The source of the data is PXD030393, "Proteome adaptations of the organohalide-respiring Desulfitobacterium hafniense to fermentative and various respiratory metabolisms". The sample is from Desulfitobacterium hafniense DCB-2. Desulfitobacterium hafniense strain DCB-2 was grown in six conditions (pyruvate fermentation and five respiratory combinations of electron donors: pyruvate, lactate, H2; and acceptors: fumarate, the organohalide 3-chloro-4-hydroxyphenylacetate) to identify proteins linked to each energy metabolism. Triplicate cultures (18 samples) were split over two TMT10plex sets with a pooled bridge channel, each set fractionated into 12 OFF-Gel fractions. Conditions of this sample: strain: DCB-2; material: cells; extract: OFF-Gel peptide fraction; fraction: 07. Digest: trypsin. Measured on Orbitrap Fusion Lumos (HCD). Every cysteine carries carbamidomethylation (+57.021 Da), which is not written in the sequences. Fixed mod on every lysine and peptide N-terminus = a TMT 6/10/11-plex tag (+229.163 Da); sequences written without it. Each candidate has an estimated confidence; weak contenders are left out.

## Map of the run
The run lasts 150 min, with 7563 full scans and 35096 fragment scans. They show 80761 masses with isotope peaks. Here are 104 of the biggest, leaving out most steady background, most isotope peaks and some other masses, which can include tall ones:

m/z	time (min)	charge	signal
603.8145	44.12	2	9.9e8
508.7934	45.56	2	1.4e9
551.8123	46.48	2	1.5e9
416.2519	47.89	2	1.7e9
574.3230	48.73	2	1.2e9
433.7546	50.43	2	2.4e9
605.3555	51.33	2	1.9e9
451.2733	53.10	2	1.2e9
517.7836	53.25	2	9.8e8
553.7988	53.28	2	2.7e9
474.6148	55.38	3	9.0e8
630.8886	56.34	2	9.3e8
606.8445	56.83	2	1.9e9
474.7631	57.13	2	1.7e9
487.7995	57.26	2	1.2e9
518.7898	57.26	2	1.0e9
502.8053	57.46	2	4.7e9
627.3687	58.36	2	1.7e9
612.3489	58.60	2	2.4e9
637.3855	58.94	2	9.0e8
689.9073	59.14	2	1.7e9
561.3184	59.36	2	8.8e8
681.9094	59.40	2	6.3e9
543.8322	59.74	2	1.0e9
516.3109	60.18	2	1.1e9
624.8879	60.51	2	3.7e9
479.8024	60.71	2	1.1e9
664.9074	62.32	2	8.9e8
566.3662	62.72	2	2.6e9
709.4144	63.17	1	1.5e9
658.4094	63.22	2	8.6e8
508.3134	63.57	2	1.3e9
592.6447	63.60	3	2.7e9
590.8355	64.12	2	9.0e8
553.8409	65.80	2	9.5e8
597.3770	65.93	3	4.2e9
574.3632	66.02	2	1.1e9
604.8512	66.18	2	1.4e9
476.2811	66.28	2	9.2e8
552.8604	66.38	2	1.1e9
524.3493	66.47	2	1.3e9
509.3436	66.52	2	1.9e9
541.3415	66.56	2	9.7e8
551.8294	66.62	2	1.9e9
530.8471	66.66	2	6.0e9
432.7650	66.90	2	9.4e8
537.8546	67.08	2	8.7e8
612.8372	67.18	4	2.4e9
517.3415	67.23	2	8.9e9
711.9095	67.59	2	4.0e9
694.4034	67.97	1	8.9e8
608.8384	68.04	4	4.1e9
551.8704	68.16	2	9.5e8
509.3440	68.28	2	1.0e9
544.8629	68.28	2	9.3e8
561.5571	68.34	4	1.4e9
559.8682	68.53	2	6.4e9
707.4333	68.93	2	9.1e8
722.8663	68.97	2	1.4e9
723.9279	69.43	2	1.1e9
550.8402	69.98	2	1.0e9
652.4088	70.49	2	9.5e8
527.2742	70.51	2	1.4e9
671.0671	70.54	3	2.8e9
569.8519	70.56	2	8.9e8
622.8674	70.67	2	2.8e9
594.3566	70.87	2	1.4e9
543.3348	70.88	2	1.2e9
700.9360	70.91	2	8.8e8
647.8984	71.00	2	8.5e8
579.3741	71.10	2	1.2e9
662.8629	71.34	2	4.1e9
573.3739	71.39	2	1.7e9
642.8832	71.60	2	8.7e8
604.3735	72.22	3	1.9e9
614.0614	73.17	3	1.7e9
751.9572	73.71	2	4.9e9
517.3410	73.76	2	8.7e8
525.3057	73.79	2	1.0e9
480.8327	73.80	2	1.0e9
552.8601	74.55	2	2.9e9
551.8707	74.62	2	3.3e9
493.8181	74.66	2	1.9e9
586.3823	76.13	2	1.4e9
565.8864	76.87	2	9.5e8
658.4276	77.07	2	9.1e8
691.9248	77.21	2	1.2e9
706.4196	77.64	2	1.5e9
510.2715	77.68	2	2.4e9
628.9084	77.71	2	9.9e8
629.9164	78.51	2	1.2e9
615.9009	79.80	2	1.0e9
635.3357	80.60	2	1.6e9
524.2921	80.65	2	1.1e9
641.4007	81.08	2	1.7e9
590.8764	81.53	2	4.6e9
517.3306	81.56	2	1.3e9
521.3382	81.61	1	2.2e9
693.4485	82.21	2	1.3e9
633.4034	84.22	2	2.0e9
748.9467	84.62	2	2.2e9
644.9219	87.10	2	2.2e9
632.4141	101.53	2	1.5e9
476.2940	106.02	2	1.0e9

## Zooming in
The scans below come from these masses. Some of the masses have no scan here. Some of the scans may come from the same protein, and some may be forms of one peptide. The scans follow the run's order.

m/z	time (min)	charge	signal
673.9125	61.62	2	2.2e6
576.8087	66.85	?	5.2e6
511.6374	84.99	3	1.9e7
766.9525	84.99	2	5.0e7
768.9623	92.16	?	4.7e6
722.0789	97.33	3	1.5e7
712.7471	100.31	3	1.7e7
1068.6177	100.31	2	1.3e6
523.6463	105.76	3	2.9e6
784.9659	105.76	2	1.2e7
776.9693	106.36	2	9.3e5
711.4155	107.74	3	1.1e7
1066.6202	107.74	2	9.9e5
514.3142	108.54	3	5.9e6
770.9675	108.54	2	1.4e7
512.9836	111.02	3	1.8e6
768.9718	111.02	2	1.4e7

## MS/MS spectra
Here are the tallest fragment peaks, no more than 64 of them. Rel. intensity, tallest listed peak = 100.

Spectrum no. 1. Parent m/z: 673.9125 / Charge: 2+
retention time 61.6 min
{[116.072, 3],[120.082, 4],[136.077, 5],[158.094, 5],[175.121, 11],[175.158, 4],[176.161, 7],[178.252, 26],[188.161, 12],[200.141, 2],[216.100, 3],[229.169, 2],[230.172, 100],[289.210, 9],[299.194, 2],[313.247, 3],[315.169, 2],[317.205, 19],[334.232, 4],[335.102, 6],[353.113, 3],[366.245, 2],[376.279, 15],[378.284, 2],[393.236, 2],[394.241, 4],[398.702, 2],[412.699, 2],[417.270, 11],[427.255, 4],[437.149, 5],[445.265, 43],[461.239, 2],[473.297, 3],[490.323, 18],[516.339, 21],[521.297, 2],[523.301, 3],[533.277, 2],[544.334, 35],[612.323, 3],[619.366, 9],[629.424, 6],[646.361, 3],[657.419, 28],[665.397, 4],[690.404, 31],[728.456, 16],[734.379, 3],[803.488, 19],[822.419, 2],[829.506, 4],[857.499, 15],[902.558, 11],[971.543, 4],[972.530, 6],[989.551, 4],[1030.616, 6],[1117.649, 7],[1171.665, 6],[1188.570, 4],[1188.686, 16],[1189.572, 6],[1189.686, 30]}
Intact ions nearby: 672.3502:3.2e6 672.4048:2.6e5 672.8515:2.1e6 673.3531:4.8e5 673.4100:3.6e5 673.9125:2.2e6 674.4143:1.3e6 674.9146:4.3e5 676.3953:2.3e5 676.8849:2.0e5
Top candidate: SQVIAENK
Match confidence: very high, 99%
Other possibilities: none close
Marked peaks: 230.172 cleaved tag, 289.210 a1+, 317.205 b1+, 376.279 y1+, 417.270 a2+, 427.255 b2-H2O+, 445.265 b2+, 473.297 y2-NH3+, 490.323 y2+, 516.339 a3+, 544.334 b3+, 619.366 y3+, 629.424 a4+, 657.419 b4+, 665.397 p-NH3++, 690.404 y4+, 728.456 b5+, 803.488 y5+, 829.506 a6+, 857.499 b6+, 902.558 y6+, 971.543 b7+, 1030.616 y7+

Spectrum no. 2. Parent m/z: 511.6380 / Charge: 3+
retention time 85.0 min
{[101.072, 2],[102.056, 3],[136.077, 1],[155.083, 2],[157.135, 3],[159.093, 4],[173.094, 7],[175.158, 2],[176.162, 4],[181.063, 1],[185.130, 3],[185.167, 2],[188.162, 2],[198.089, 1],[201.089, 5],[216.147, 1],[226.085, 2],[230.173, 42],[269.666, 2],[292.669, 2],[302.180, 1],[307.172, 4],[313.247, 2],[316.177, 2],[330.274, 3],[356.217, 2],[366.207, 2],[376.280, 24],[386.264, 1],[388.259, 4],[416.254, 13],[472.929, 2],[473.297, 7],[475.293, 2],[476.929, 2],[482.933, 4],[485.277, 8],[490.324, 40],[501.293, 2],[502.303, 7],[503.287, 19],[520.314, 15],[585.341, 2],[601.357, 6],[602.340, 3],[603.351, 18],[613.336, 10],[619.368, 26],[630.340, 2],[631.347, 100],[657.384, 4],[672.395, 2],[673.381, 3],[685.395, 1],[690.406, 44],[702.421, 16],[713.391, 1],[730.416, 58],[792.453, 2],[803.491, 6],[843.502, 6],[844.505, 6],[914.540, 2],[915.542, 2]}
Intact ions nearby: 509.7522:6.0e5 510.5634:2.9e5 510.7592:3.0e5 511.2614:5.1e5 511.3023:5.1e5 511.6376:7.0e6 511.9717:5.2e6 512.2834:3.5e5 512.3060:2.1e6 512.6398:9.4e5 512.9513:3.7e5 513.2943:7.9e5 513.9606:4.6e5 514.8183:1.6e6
Against scan 1, this peptide measures about 186.08 Da heavier. Recurring here: scan 1's y1+, y2+, y3+, y4+ and y5+. Moved by the same mass: that scan's b1+ to 503.287 (b2+ here), b2+ to 631.347 (b3+ here), b3+ to 730.416 (b4+ here), b4+ to 843.502 (b5+ here), b5+ to 914.540 (b6+ here).
Top candidate: WSQVIAENK
Match confidence: very high, 99%
Other possibilities: none close
Marked peaks: 101.072 Imm-Q, 102.056 Imm-E, 157.135 IA-CO internal, 159.093 Imm-W, 173.094 AE-CO internal, 185.130 IA internal, 201.089 AE internal, 230.173 cleaved tag, 376.280 y1+, 388.259 a1+, 416.254 b1+, 473.297 y2-NH3+, 475.293 a2+, 485.277 b2-H2O+, 490.324 y2+, 503.287 b2+, 601.357 y3-H2O+, 602.340 y3-NH3+, 603.351 a3+, 613.336 b3-H2O+, 619.368 y3+, 631.347 b3+, 672.395 y4-H2O+, 673.381 y4-NH3+, 690.406 y4+, 702.421 a4+, 713.391 b4-NH3+, 730.416 b4+, 803.491 y5+, 843.502 b5+, 844.505 b5+ 13C, 914.540 b6+, 915.542 b6+ 13C

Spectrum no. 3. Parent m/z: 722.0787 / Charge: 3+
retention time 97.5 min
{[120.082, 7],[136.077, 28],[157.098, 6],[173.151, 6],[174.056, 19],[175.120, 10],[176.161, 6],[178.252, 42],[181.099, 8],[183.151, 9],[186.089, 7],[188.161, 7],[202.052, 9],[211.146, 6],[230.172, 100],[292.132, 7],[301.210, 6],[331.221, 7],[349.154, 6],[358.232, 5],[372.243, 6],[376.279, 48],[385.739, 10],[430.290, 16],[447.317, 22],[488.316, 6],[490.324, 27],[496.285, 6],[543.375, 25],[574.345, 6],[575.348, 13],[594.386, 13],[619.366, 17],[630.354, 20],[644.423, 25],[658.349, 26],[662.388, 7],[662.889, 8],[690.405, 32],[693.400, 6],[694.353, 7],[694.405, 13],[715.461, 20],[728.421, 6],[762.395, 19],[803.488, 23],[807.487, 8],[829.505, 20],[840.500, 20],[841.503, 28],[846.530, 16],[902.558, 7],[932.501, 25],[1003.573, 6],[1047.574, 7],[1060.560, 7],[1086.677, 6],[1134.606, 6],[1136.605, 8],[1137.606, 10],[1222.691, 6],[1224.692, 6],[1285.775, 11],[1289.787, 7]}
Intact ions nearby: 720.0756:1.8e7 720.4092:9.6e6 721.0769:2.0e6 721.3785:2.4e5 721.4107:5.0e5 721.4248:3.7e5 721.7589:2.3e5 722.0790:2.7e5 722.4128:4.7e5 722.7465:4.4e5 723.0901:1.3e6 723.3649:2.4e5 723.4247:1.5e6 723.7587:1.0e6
Against scan 2, the neutral mass is about 631.32 Da heavier. The peaks in common include that scan's y1+, y2+, y3+, y4+ and y5+. Shifted by that mass: that scan's b1+ to 1047.574 (b7+ here), b2+ to 1134.606 (b8+ here).
Top candidate: SIITANW[Dioxidation]SQVIAENK
Match confidence: high, 90%
Other possibilities: none close
Marked peaks: 230.172 cleaved tag, 376.279 y1+, 430.290 b2+, 490.324 y2+, 543.375 b3+, 619.366 y3+, 644.423 b4+, 690.405 y4+, 715.461 b5+, 803.488 y5+, 829.505 b6+, 902.558 y6+, 1047.574 b7+, 1134.606 b8+

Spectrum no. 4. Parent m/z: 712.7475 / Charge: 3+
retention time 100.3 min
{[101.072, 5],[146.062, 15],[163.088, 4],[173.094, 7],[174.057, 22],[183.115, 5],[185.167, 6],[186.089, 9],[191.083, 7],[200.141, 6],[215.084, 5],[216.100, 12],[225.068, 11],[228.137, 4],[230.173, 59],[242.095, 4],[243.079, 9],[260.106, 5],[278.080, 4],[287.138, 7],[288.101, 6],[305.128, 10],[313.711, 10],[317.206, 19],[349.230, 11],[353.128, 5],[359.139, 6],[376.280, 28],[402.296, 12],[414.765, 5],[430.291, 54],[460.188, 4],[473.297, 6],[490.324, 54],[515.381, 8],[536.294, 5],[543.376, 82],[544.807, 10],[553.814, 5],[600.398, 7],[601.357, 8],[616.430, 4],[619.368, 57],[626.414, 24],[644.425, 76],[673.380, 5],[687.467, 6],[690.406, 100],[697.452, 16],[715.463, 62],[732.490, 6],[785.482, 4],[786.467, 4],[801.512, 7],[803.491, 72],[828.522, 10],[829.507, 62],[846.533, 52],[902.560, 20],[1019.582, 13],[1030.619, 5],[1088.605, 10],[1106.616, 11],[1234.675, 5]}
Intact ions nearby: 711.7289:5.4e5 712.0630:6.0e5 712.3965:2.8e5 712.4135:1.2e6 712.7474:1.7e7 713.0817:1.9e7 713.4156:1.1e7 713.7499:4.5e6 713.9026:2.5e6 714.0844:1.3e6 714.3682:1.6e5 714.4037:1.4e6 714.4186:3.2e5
Against scan 3, the neutral mass is about 27.99 Da lighter. Recurring here: that scan's b5+, b6+, y1+, y2+, y3+, y4+, y5+ and y6+. Shifted by that mass: scan 3's b7+ to 1019.582, b8+ to 1106.616.
Top candidate: SIITANW[Trp->Kynurenin]SQVIAENK
Match confidence: high, 90%
Other possibilities: none close
Marked peaks: 101.072 Imm-Q, 173.094 TA internal, 186.089 AN internal, 200.141 QV-CO internal, 216.100 SQ internal, 228.137 QV internal, 230.173 cleaved tag, 287.138 TAN internal, 305.128 NW[Trp->Kynurenin] internal, 317.206 b1+, 376.280 y1+, 402.296 a2+, 430.291 b2+, 473.297 y2-NH3+, 490.324 y2+, 515.381 a3+, 543.376 b3+, 601.357 y3-H2O+, 616.430 a4+, 619.368 y3+, 626.414 b4-H2O+, 644.425 b4+, 673.380 y4-NH3+, 687.467 a5+, 690.406 y4+, 697.452 b5-H2O+, 715.463 b5+, 785.482 y5-H2O+, 786.467 y5-NH3+, 801.512 a6+, 803.491 y5+, 829.507 b6+, 902.560 y6+, 1019.582 b7+, 1030.619 y7+, 1088.605 b8-H2O+, 1106.616 b8+, 1234.675 b9+

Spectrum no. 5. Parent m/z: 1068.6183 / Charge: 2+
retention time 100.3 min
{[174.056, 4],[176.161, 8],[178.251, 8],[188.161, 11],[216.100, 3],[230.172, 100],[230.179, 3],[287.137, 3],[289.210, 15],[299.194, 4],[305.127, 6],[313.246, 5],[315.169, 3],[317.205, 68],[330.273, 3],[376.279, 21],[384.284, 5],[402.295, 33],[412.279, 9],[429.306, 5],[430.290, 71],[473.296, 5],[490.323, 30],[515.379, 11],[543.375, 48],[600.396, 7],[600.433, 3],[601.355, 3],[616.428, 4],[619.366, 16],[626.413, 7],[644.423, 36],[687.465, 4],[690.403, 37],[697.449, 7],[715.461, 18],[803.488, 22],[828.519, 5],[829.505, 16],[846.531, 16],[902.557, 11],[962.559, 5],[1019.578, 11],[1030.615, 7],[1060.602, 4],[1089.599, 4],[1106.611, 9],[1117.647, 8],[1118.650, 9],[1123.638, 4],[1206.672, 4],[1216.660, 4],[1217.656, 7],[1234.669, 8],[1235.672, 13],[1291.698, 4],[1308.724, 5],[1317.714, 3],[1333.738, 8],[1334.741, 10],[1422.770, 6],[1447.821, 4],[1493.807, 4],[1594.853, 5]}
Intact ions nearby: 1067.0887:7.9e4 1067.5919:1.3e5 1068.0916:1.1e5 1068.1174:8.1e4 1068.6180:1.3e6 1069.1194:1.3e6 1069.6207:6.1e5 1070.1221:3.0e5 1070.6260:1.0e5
Same neutral mass as scan 4, in a different charge state and at about the same time. The peaks in common include that scan's b9+, y1+, y2+, y3+, y4+, y5+, y6+ and y7+.
Top candidate: SIITANW[Trp->Kynurenin]SQVIAENK
Match confidence: high, 90%
Other possibilities: none close
Marked peaks: 216.100 SQ internal, 230.172 cleaved tag, 287.137 TAN internal, 289.210 a1+, 305.127 NW[Trp->Kynurenin] internal, 315.169 SQV internal, 317.205 b1+, 376.279 y1+, 402.295 a2+, 412.279 b2-H2O+, 430.290 b2+, 473.296 y2-NH3+, 490.323 y2+, 515.379 a3+, 543.375 b3+, 601.355 y3-H2O+, 616.428 a4+, 619.366 y3+, 626.413 b4-H2O+, 644.423 b4+, 687.465 a5+, 690.403 y4+, 697.449 b5-H2O+, 715.461 b5+, 803.488 y5+, 829.505 b6+, 902.557 y6+, 1019.578 b7+, 1030.615 y7+, 1106.611 b8+, 1117.647 y8+, 1118.650 y8+ 13C, 1206.672 a9+, 1216.660 b9-H2O+, 1217.656 b9-NH3+, 1234.669 b9+, 1333.738 b10+, 1334.741 b10+ 13C

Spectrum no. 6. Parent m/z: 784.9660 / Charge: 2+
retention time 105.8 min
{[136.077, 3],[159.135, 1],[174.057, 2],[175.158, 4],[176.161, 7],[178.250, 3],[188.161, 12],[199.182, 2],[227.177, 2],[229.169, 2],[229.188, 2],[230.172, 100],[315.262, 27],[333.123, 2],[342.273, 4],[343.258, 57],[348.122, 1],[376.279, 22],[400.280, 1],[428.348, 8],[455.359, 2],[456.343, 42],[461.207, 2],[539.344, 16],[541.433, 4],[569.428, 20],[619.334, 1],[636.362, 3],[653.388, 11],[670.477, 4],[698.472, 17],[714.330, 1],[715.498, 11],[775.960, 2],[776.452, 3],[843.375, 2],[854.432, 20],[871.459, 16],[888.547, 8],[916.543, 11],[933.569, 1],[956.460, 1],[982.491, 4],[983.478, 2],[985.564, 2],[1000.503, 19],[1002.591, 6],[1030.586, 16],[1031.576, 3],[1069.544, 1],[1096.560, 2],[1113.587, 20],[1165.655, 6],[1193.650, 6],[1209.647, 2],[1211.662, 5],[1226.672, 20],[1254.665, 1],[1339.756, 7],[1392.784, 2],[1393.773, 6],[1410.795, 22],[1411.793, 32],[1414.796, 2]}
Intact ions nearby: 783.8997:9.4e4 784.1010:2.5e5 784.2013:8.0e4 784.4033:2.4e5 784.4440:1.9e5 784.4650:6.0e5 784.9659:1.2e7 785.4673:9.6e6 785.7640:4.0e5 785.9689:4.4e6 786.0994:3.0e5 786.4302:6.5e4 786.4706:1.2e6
Top candidate: LLLEW[Dioxidation]NYK
Match confidence: high, 90%
Other possibilities: none close
Marked peaks: 136.077 Imm-Y, 199.182 LL-CO internal, 227.177 LL internal, 230.172 cleaved tag, 315.262 a1+, 333.123 W[Dioxidation]N internal, 343.258 b1+, 348.122 EW[Dioxidation] internal, 376.279 y1+, 428.348 a2+, 456.343 b2+, 461.207 LEW[Dioxidation] internal, 539.344 y2+, 541.433 a3+, 569.428 b3+, 636.362 y3-NH3+, 653.388 y3+, 670.477 a4+, 698.472 b4+, 775.960 p-H2O++, 776.452 p-NH3++, 854.432 y4-NH3+, 871.459 y4+, 888.547 a5+, 916.543 b5+, 982.491 y5-H2O+, 983.478 y5-NH3+, 1000.503 y5+, 1002.591 a6+, 1030.586 b6+, 1096.560 y6-NH3+, 1113.587 y6+, 1165.655 a7+, 1193.650 b7+, 1209.647 y7-NH3+, 1226.672 y7+

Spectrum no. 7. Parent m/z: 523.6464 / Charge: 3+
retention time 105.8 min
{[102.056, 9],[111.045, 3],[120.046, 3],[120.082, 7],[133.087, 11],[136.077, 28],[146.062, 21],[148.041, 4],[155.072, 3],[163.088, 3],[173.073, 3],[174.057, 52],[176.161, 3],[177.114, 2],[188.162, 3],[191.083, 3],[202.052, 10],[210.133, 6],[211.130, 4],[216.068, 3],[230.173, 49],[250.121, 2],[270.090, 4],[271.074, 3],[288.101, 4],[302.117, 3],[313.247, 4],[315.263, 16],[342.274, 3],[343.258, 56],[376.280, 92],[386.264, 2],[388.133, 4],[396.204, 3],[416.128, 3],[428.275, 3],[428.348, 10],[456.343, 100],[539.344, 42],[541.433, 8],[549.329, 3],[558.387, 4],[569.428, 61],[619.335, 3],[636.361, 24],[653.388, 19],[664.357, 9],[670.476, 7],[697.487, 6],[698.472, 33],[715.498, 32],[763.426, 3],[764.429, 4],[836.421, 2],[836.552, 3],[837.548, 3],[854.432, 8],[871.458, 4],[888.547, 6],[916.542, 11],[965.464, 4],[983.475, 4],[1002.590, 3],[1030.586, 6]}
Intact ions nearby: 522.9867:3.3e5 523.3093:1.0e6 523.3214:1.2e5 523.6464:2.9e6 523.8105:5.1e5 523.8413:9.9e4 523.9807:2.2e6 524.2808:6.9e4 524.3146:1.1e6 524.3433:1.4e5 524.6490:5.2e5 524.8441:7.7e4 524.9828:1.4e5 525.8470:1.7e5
The same neutral mass as scan 6, in a different charge state and at about the same time. Shared peaks include that scan's b3+, b4+, b5+, b6+, y1+, y2+, y3+ and y4+.
Top candidate: LLLEW[Dioxidation]NYK
Match confidence: high, 90%
Other possibilities: none close
Marked peaks: 102.056 Imm-E, 136.077 Imm-Y, 230.173 cleaved tag, 315.263 a1+, 343.258 b1+, 376.280 y1+, 428.348 a2+, 456.343 b2+, 539.344 y2+, 541.433 a3+, 569.428 b3+, 636.361 y3-NH3+, 653.388 y3+, 670.476 a4+, 698.472 b4+, 854.432 y4-NH3+, 871.458 y4+, 888.547 a5+, 916.542 b5+, 983.475 y5-NH3+, 1002.590 a6+, 1030.586 b6+

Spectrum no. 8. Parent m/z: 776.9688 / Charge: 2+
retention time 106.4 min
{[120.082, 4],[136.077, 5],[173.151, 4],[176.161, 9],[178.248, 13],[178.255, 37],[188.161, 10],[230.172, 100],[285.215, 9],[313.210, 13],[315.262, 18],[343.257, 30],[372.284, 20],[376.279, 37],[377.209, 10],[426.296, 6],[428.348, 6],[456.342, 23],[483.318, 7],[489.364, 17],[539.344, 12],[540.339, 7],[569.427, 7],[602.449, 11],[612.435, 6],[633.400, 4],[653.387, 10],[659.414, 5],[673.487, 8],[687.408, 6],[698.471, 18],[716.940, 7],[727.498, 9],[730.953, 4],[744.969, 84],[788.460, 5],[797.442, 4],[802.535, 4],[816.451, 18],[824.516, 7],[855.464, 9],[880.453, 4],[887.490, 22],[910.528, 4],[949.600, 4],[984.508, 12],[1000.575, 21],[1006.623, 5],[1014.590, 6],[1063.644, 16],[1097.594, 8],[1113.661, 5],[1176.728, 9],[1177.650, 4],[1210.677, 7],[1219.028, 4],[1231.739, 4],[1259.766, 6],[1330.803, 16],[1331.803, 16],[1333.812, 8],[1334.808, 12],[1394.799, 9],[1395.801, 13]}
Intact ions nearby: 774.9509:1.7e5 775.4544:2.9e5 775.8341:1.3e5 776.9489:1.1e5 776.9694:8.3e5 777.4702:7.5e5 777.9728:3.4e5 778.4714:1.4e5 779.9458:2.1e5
Relative to scan 7, the neutral mass is about 15.99 Da lighter. The peaks in common include that scan's b1+, b2+, b3+, b4+, y1+, y2+ and y3+. Shifted by that mass: scan 7's b6+ to 1014.590, y4+ to 855.464.
Top candidate: LLLEW[Oxidation]NYK
Match confidence: high, 90%
Other possibilities: none close
Marked peaks: 136.077 Imm-Y, 230.172 cleaved tag, 315.262 a1+, 343.257 b1+, 376.279 y1+, 428.348 a2+, 456.342 b2+, 539.344 y2+, 569.427 b3+, 653.387 y3+, 698.471 b4+, 855.464 y4+, 984.508 y5+, 1014.590 b6+, 1097.594 y6+, 1177.650 b7+, 1210.677 y7+

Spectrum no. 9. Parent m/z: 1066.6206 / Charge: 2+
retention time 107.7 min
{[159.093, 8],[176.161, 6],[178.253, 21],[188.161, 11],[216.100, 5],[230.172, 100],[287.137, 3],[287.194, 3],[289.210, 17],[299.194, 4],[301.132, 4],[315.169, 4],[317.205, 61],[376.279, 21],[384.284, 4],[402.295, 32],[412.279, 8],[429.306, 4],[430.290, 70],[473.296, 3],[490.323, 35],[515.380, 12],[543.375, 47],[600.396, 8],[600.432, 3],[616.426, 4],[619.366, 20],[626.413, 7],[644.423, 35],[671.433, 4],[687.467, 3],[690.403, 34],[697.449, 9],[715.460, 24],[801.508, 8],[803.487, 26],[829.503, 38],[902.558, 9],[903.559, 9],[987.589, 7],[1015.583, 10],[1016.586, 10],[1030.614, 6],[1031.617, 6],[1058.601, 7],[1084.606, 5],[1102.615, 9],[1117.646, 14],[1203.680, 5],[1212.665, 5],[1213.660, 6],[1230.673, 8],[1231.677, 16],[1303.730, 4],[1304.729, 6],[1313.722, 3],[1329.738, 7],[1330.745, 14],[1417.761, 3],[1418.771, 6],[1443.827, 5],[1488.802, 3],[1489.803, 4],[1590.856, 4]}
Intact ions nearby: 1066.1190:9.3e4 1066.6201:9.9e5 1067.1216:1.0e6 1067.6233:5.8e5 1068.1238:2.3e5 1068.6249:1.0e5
Relative to scan 4, this peptide measures about 3.99 Da lighter. The peaks in common include that scan's b6+, y1+, y2+, y3+, y4+, y5+, y6+ and y7+. Shifted by that mass: that scan's b7+ to 1015.583, b8+ to 1102.615, b9+ to 1230.673.
Top candidate: SIITANWSQVIAENK
Match confidence: very high, 99%
Other possibilities: none close
Marked peaks: 159.093 Imm-W, 216.100 SQ internal, 230.172 cleaved tag, 287.137 TAN internal, 289.210 a1+, 301.132 NW internal, 315.169 SQV internal, 317.205 b1+, 376.279 y1+, 402.295 a2+, 412.279 b2-H2O+, 430.290 b2+, 473.296 y2-NH3+, 490.323 y2+, 515.380 a3+, 543.375 b3+, 616.426 a4+, 619.366 y3+, 626.413 b4-H2O+, 644.423 b4+, 687.467 a5+, 690.403 y4+, 697.449 b5-H2O+, 715.460 b5+, 801.508 a6+, 803.487 y5+, 829.503 b6+, 902.558 y6+, 903.559 y6+ 13C, 987.589 a7+, 1015.583 b7+, 1016.586 b7+ 13C, 1030.614 y7+, 1031.617 y7+ 13C, 1084.606 b8-H2O+, 1102.615 b8+, 1117.646 y8+, 1212.665 b9-H2O+, 1213.660 b9-NH3+, 1230.673 b9+, 1303.730 y9+, 1304.729 y9+ 13C, 1329.738 b10+, 1417.761 y10+, 1488.802 y11+, 1489.803 y11+ 13C

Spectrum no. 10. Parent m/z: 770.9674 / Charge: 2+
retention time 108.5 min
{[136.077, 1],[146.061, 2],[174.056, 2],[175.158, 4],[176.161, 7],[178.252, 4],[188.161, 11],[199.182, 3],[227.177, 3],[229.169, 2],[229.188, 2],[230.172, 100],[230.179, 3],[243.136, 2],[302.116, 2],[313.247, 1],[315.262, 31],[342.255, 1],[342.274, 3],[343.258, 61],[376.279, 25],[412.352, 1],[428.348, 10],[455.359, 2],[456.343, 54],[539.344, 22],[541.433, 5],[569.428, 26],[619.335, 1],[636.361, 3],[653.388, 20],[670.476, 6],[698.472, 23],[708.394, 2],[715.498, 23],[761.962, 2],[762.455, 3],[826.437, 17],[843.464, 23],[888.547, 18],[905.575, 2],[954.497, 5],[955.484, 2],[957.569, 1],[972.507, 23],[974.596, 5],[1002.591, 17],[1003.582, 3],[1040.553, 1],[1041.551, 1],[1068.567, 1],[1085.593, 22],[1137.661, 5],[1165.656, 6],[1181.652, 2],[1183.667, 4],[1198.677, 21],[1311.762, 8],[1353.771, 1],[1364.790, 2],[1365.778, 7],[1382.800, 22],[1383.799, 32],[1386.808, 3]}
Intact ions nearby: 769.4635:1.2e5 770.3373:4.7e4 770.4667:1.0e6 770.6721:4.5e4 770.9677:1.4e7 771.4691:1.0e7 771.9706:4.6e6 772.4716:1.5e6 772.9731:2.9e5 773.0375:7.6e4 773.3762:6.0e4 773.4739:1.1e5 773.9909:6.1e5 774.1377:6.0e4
Against scan 8, the neutral mass is about 12.00 Da lighter. The peaks in common include scan 8's b1+, b2+, b3+, b4+, y1+, y2+ and y3+. Moved by the same mass: that scan's b6+ to 1002.591, b7+ to 1165.656, y4+ to 843.464, y5+ to 972.507, y6+ to 1085.593.
Top candidate: LLLEW[Trp->Kynurenin]NYK
Match confidence: high, 90%
Other possibilities: none close
Marked peaks: 136.077 Imm-Y, 199.182 LL-CO internal, 227.177 LL internal, 230.172 cleaved tag, 243.136 LE internal, 315.262 a1+, 343.258 b1+, 376.279 y1+, 428.348 a2+, 456.343 b2+, 539.344 y2+, 541.433 a3+, 569.428 b3+, 636.361 y3-NH3+, 653.388 y3+, 670.476 a4+, 698.472 b4+, 761.962 p-H2O++, 762.455 p-NH3++, 826.437 y4-NH3+, 843.464 y4+, 888.547 b5+, 954.497 y5-H2O+, 955.484 y5-NH3+, 972.507 y5+, 974.596 a6+, 1002.591 b6+, 1068.567 y6-NH3+, 1085.593 y6+, 1137.661 a7+, 1165.656 b7+, 1181.652 y7-NH3+, 1198.677 y7+

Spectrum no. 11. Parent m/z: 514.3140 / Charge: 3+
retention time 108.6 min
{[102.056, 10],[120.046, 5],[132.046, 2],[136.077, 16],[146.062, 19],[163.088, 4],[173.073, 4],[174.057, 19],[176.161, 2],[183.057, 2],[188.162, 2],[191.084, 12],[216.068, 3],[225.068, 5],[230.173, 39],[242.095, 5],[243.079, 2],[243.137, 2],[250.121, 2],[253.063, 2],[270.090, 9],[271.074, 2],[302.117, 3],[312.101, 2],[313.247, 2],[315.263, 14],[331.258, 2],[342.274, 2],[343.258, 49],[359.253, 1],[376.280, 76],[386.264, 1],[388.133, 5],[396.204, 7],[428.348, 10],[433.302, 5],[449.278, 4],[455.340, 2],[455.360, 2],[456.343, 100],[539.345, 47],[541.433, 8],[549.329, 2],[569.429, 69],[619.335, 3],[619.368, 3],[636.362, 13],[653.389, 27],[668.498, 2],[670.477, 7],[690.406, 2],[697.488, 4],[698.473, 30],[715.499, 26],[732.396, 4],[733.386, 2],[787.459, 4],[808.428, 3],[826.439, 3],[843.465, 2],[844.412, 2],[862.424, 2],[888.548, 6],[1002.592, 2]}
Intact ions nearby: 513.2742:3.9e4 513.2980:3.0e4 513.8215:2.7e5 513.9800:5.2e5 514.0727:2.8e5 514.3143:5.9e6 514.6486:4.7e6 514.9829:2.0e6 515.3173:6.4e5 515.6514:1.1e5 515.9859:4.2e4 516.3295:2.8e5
The same neutral mass as scan 10, in a different charge state and at about the same time. Shared peaks include scan 10's b3+, b4+, b5+, b6+, y1+, y2+, y3+ and y4+.
Top candidate: LLLEW[Trp->Kynurenin]NYK
Match confidence: high, 90%
Other possibilities: none close
Marked peaks: 102.056 Imm-E, 136.077 Imm-Y, 230.173 cleaved tag, 243.137 LE internal, 315.263 a1+, 343.258 b1+, 359.253 y1-NH3+, 376.280 y1+, 428.348 a2+, 456.343 b2+, 539.345 y2+, 541.433 a3+, 569.429 b3+, 636.362 y3-NH3+, 653.389 y3+, 670.477 a4+, 698.473 b4+, 826.439 y4-NH3+, 843.465 y4+, 888.548 b5+, 1002.592 b6+

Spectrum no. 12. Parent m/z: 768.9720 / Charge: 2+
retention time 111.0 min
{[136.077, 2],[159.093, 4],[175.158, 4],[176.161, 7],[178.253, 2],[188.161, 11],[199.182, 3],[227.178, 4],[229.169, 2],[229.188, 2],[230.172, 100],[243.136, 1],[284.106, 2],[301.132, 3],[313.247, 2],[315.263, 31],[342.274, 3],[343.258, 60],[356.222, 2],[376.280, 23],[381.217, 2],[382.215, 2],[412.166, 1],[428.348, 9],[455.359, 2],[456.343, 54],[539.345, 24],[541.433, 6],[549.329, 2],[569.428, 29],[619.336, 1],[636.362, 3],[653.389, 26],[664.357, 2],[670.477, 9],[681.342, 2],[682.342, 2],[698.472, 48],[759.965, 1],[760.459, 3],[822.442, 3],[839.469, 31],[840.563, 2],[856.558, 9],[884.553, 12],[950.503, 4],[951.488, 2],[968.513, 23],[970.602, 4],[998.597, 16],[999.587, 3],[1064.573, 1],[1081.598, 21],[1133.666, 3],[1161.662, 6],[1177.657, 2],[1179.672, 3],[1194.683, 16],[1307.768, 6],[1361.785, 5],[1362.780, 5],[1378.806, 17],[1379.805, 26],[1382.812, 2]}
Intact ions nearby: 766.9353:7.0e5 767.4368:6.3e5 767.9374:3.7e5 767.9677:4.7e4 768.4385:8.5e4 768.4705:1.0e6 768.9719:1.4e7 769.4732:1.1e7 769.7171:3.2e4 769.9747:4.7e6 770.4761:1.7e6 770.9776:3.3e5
Compared with scan 11, this peptide measures about 3.99 Da lighter. Recurring here: scan 11's b1+, b2+, b3+, b4+, y1+, y2+ and y3+. Moved by the same mass: scan 11's b5+ to 884.553, b6+ to 998.597, y4+ to 839.469.
Top candidate: LLLEWNYK
Match confidence: very high, 99%
Other possibilities: none close
Marked peaks: 136.077 Imm-Y, 159.093 Imm-W, 199.182 LL-CO internal, 227.178 LL internal, 230.172 cleaved tag, 243.136 LE internal, 301.132 WN internal, 315.263 a1+, 343.258 b1+, 356.222 LLE internal, 376.280 y1+, 428.348 a2+, 456.343 b2+, 539.345 y2+, 541.433 a3+, 569.428 b3+, 636.362 y3-NH3+, 653.389 y3+, 670.477 a4+, 698.472 b4+, 759.965 p-H2O++, 760.459 p-NH3++, 822.442 y4-NH3+, 839.469 y4+, 856.558 a5+, 884.553 b5+, 950.503 y5-H2O+, 951.488 y5-NH3+, 968.513 y5+, 970.602 a6+, 998.597 b6+, 1064.573 y6-NH3+, 1081.598 y6+, 1133.666 a7+, 1161.662 b7+, 1177.657 y7-NH3+, 1194.683 y7+

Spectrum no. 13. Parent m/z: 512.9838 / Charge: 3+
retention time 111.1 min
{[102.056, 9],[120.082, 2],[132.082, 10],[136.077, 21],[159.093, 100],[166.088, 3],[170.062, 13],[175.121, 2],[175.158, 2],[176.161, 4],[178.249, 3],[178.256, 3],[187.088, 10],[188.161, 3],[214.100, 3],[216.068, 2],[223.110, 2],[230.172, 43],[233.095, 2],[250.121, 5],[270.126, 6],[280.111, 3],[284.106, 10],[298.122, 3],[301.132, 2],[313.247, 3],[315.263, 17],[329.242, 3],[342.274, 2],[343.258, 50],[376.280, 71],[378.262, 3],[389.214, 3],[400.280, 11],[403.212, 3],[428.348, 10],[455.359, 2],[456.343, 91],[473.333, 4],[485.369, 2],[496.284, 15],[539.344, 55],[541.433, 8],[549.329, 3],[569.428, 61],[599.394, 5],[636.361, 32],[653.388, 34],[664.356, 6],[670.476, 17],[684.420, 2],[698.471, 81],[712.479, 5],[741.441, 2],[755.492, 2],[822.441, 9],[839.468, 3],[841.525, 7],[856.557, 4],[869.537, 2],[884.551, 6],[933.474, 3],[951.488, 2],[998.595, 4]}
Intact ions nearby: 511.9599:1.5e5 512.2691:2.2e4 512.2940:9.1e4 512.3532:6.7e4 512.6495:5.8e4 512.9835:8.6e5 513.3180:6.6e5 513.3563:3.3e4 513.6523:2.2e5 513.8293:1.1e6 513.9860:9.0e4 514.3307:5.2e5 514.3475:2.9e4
Same neutral mass as scan 12, at another charge and at about the same time. Recurring here: that scan's b3+, b4+, b5+, b6+, y1+, y2+, y3+ and y4+.
Top candidate: LLLEWNYK
Match confidence: very high, 99%
Other possibilities: none close
Marked peaks: 102.056 Imm-E, 136.077 Imm-Y, 159.093 Imm-W, 230.172 cleaved tag, 301.132 WN internal, 315.263 a1+, 343.258 b1+, 376.280 y1+, 428.348 a2+, 456.343 b2+, 539.344 y2+, 541.433 a3+, 569.428 b3+, 636.361 y3-NH3+, 653.388 y3+, 670.476 a4+, 698.471 b4+, 822.441 y4-NH3+, 839.468 y4+, 856.557 a5+, 884.551 b5+, 951.488 y5-NH3+, 998.595 b6+

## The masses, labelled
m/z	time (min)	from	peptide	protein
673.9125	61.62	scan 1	SQVIAENK	Trigger factor domain protein (B8FW10)
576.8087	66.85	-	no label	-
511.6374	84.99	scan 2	WSQVIAENK	Trigger factor domain protein (B8FW10)
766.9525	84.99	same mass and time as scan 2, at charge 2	WSQVIAENK	Trigger factor domain protein (B8FW10)
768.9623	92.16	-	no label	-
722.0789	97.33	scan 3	SIITANW[Dioxidation]SQVIAENK	Trigger factor domain protein (B8FW10)
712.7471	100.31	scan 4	SIITANW[Trp->Kynurenin]SQVIAENK	Trigger factor domain protein (B8FW10)
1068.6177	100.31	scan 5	SIITANW[Trp->Kynurenin]SQVIAENK	Trigger factor domain protein (B8FW10)
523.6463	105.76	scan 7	LLLEW[Dioxidation]NYK	Trigger factor domain protein (B8FW10)
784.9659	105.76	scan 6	LLLEW[Dioxidation]NYK	Trigger factor domain protein (B8FW10)
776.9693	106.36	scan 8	LLLEW[Oxidation]NYK	Trigger factor domain protein (B8FW10)
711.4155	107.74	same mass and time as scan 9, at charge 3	SIITANWSQVIAENK	Trigger factor domain protein (B8FW10)
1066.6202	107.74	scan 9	SIITANWSQVIAENK	Trigger factor domain protein (B8FW10)
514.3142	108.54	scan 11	LLLEW[Trp->Kynurenin]NYK	Trigger factor domain protein (B8FW10)
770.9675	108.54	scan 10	LLLEW[Trp->Kynurenin]NYK	Trigger factor domain protein (B8FW10)
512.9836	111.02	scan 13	LLLEWNYK	Trigger factor domain protein (B8FW10)
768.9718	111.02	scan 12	LLLEWNYK	Trigger factor domain protein (B8FW10)

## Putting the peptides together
- Scans 1, 2, 3, 4, 5, 6, 7, 8, 9, 10, 11, 12 and 13: 4 peptides of Trigger factor domain protein (Dhaf_0732, B8FW10). These scans cover residues 161-175 and 293-300 of its 311 residues.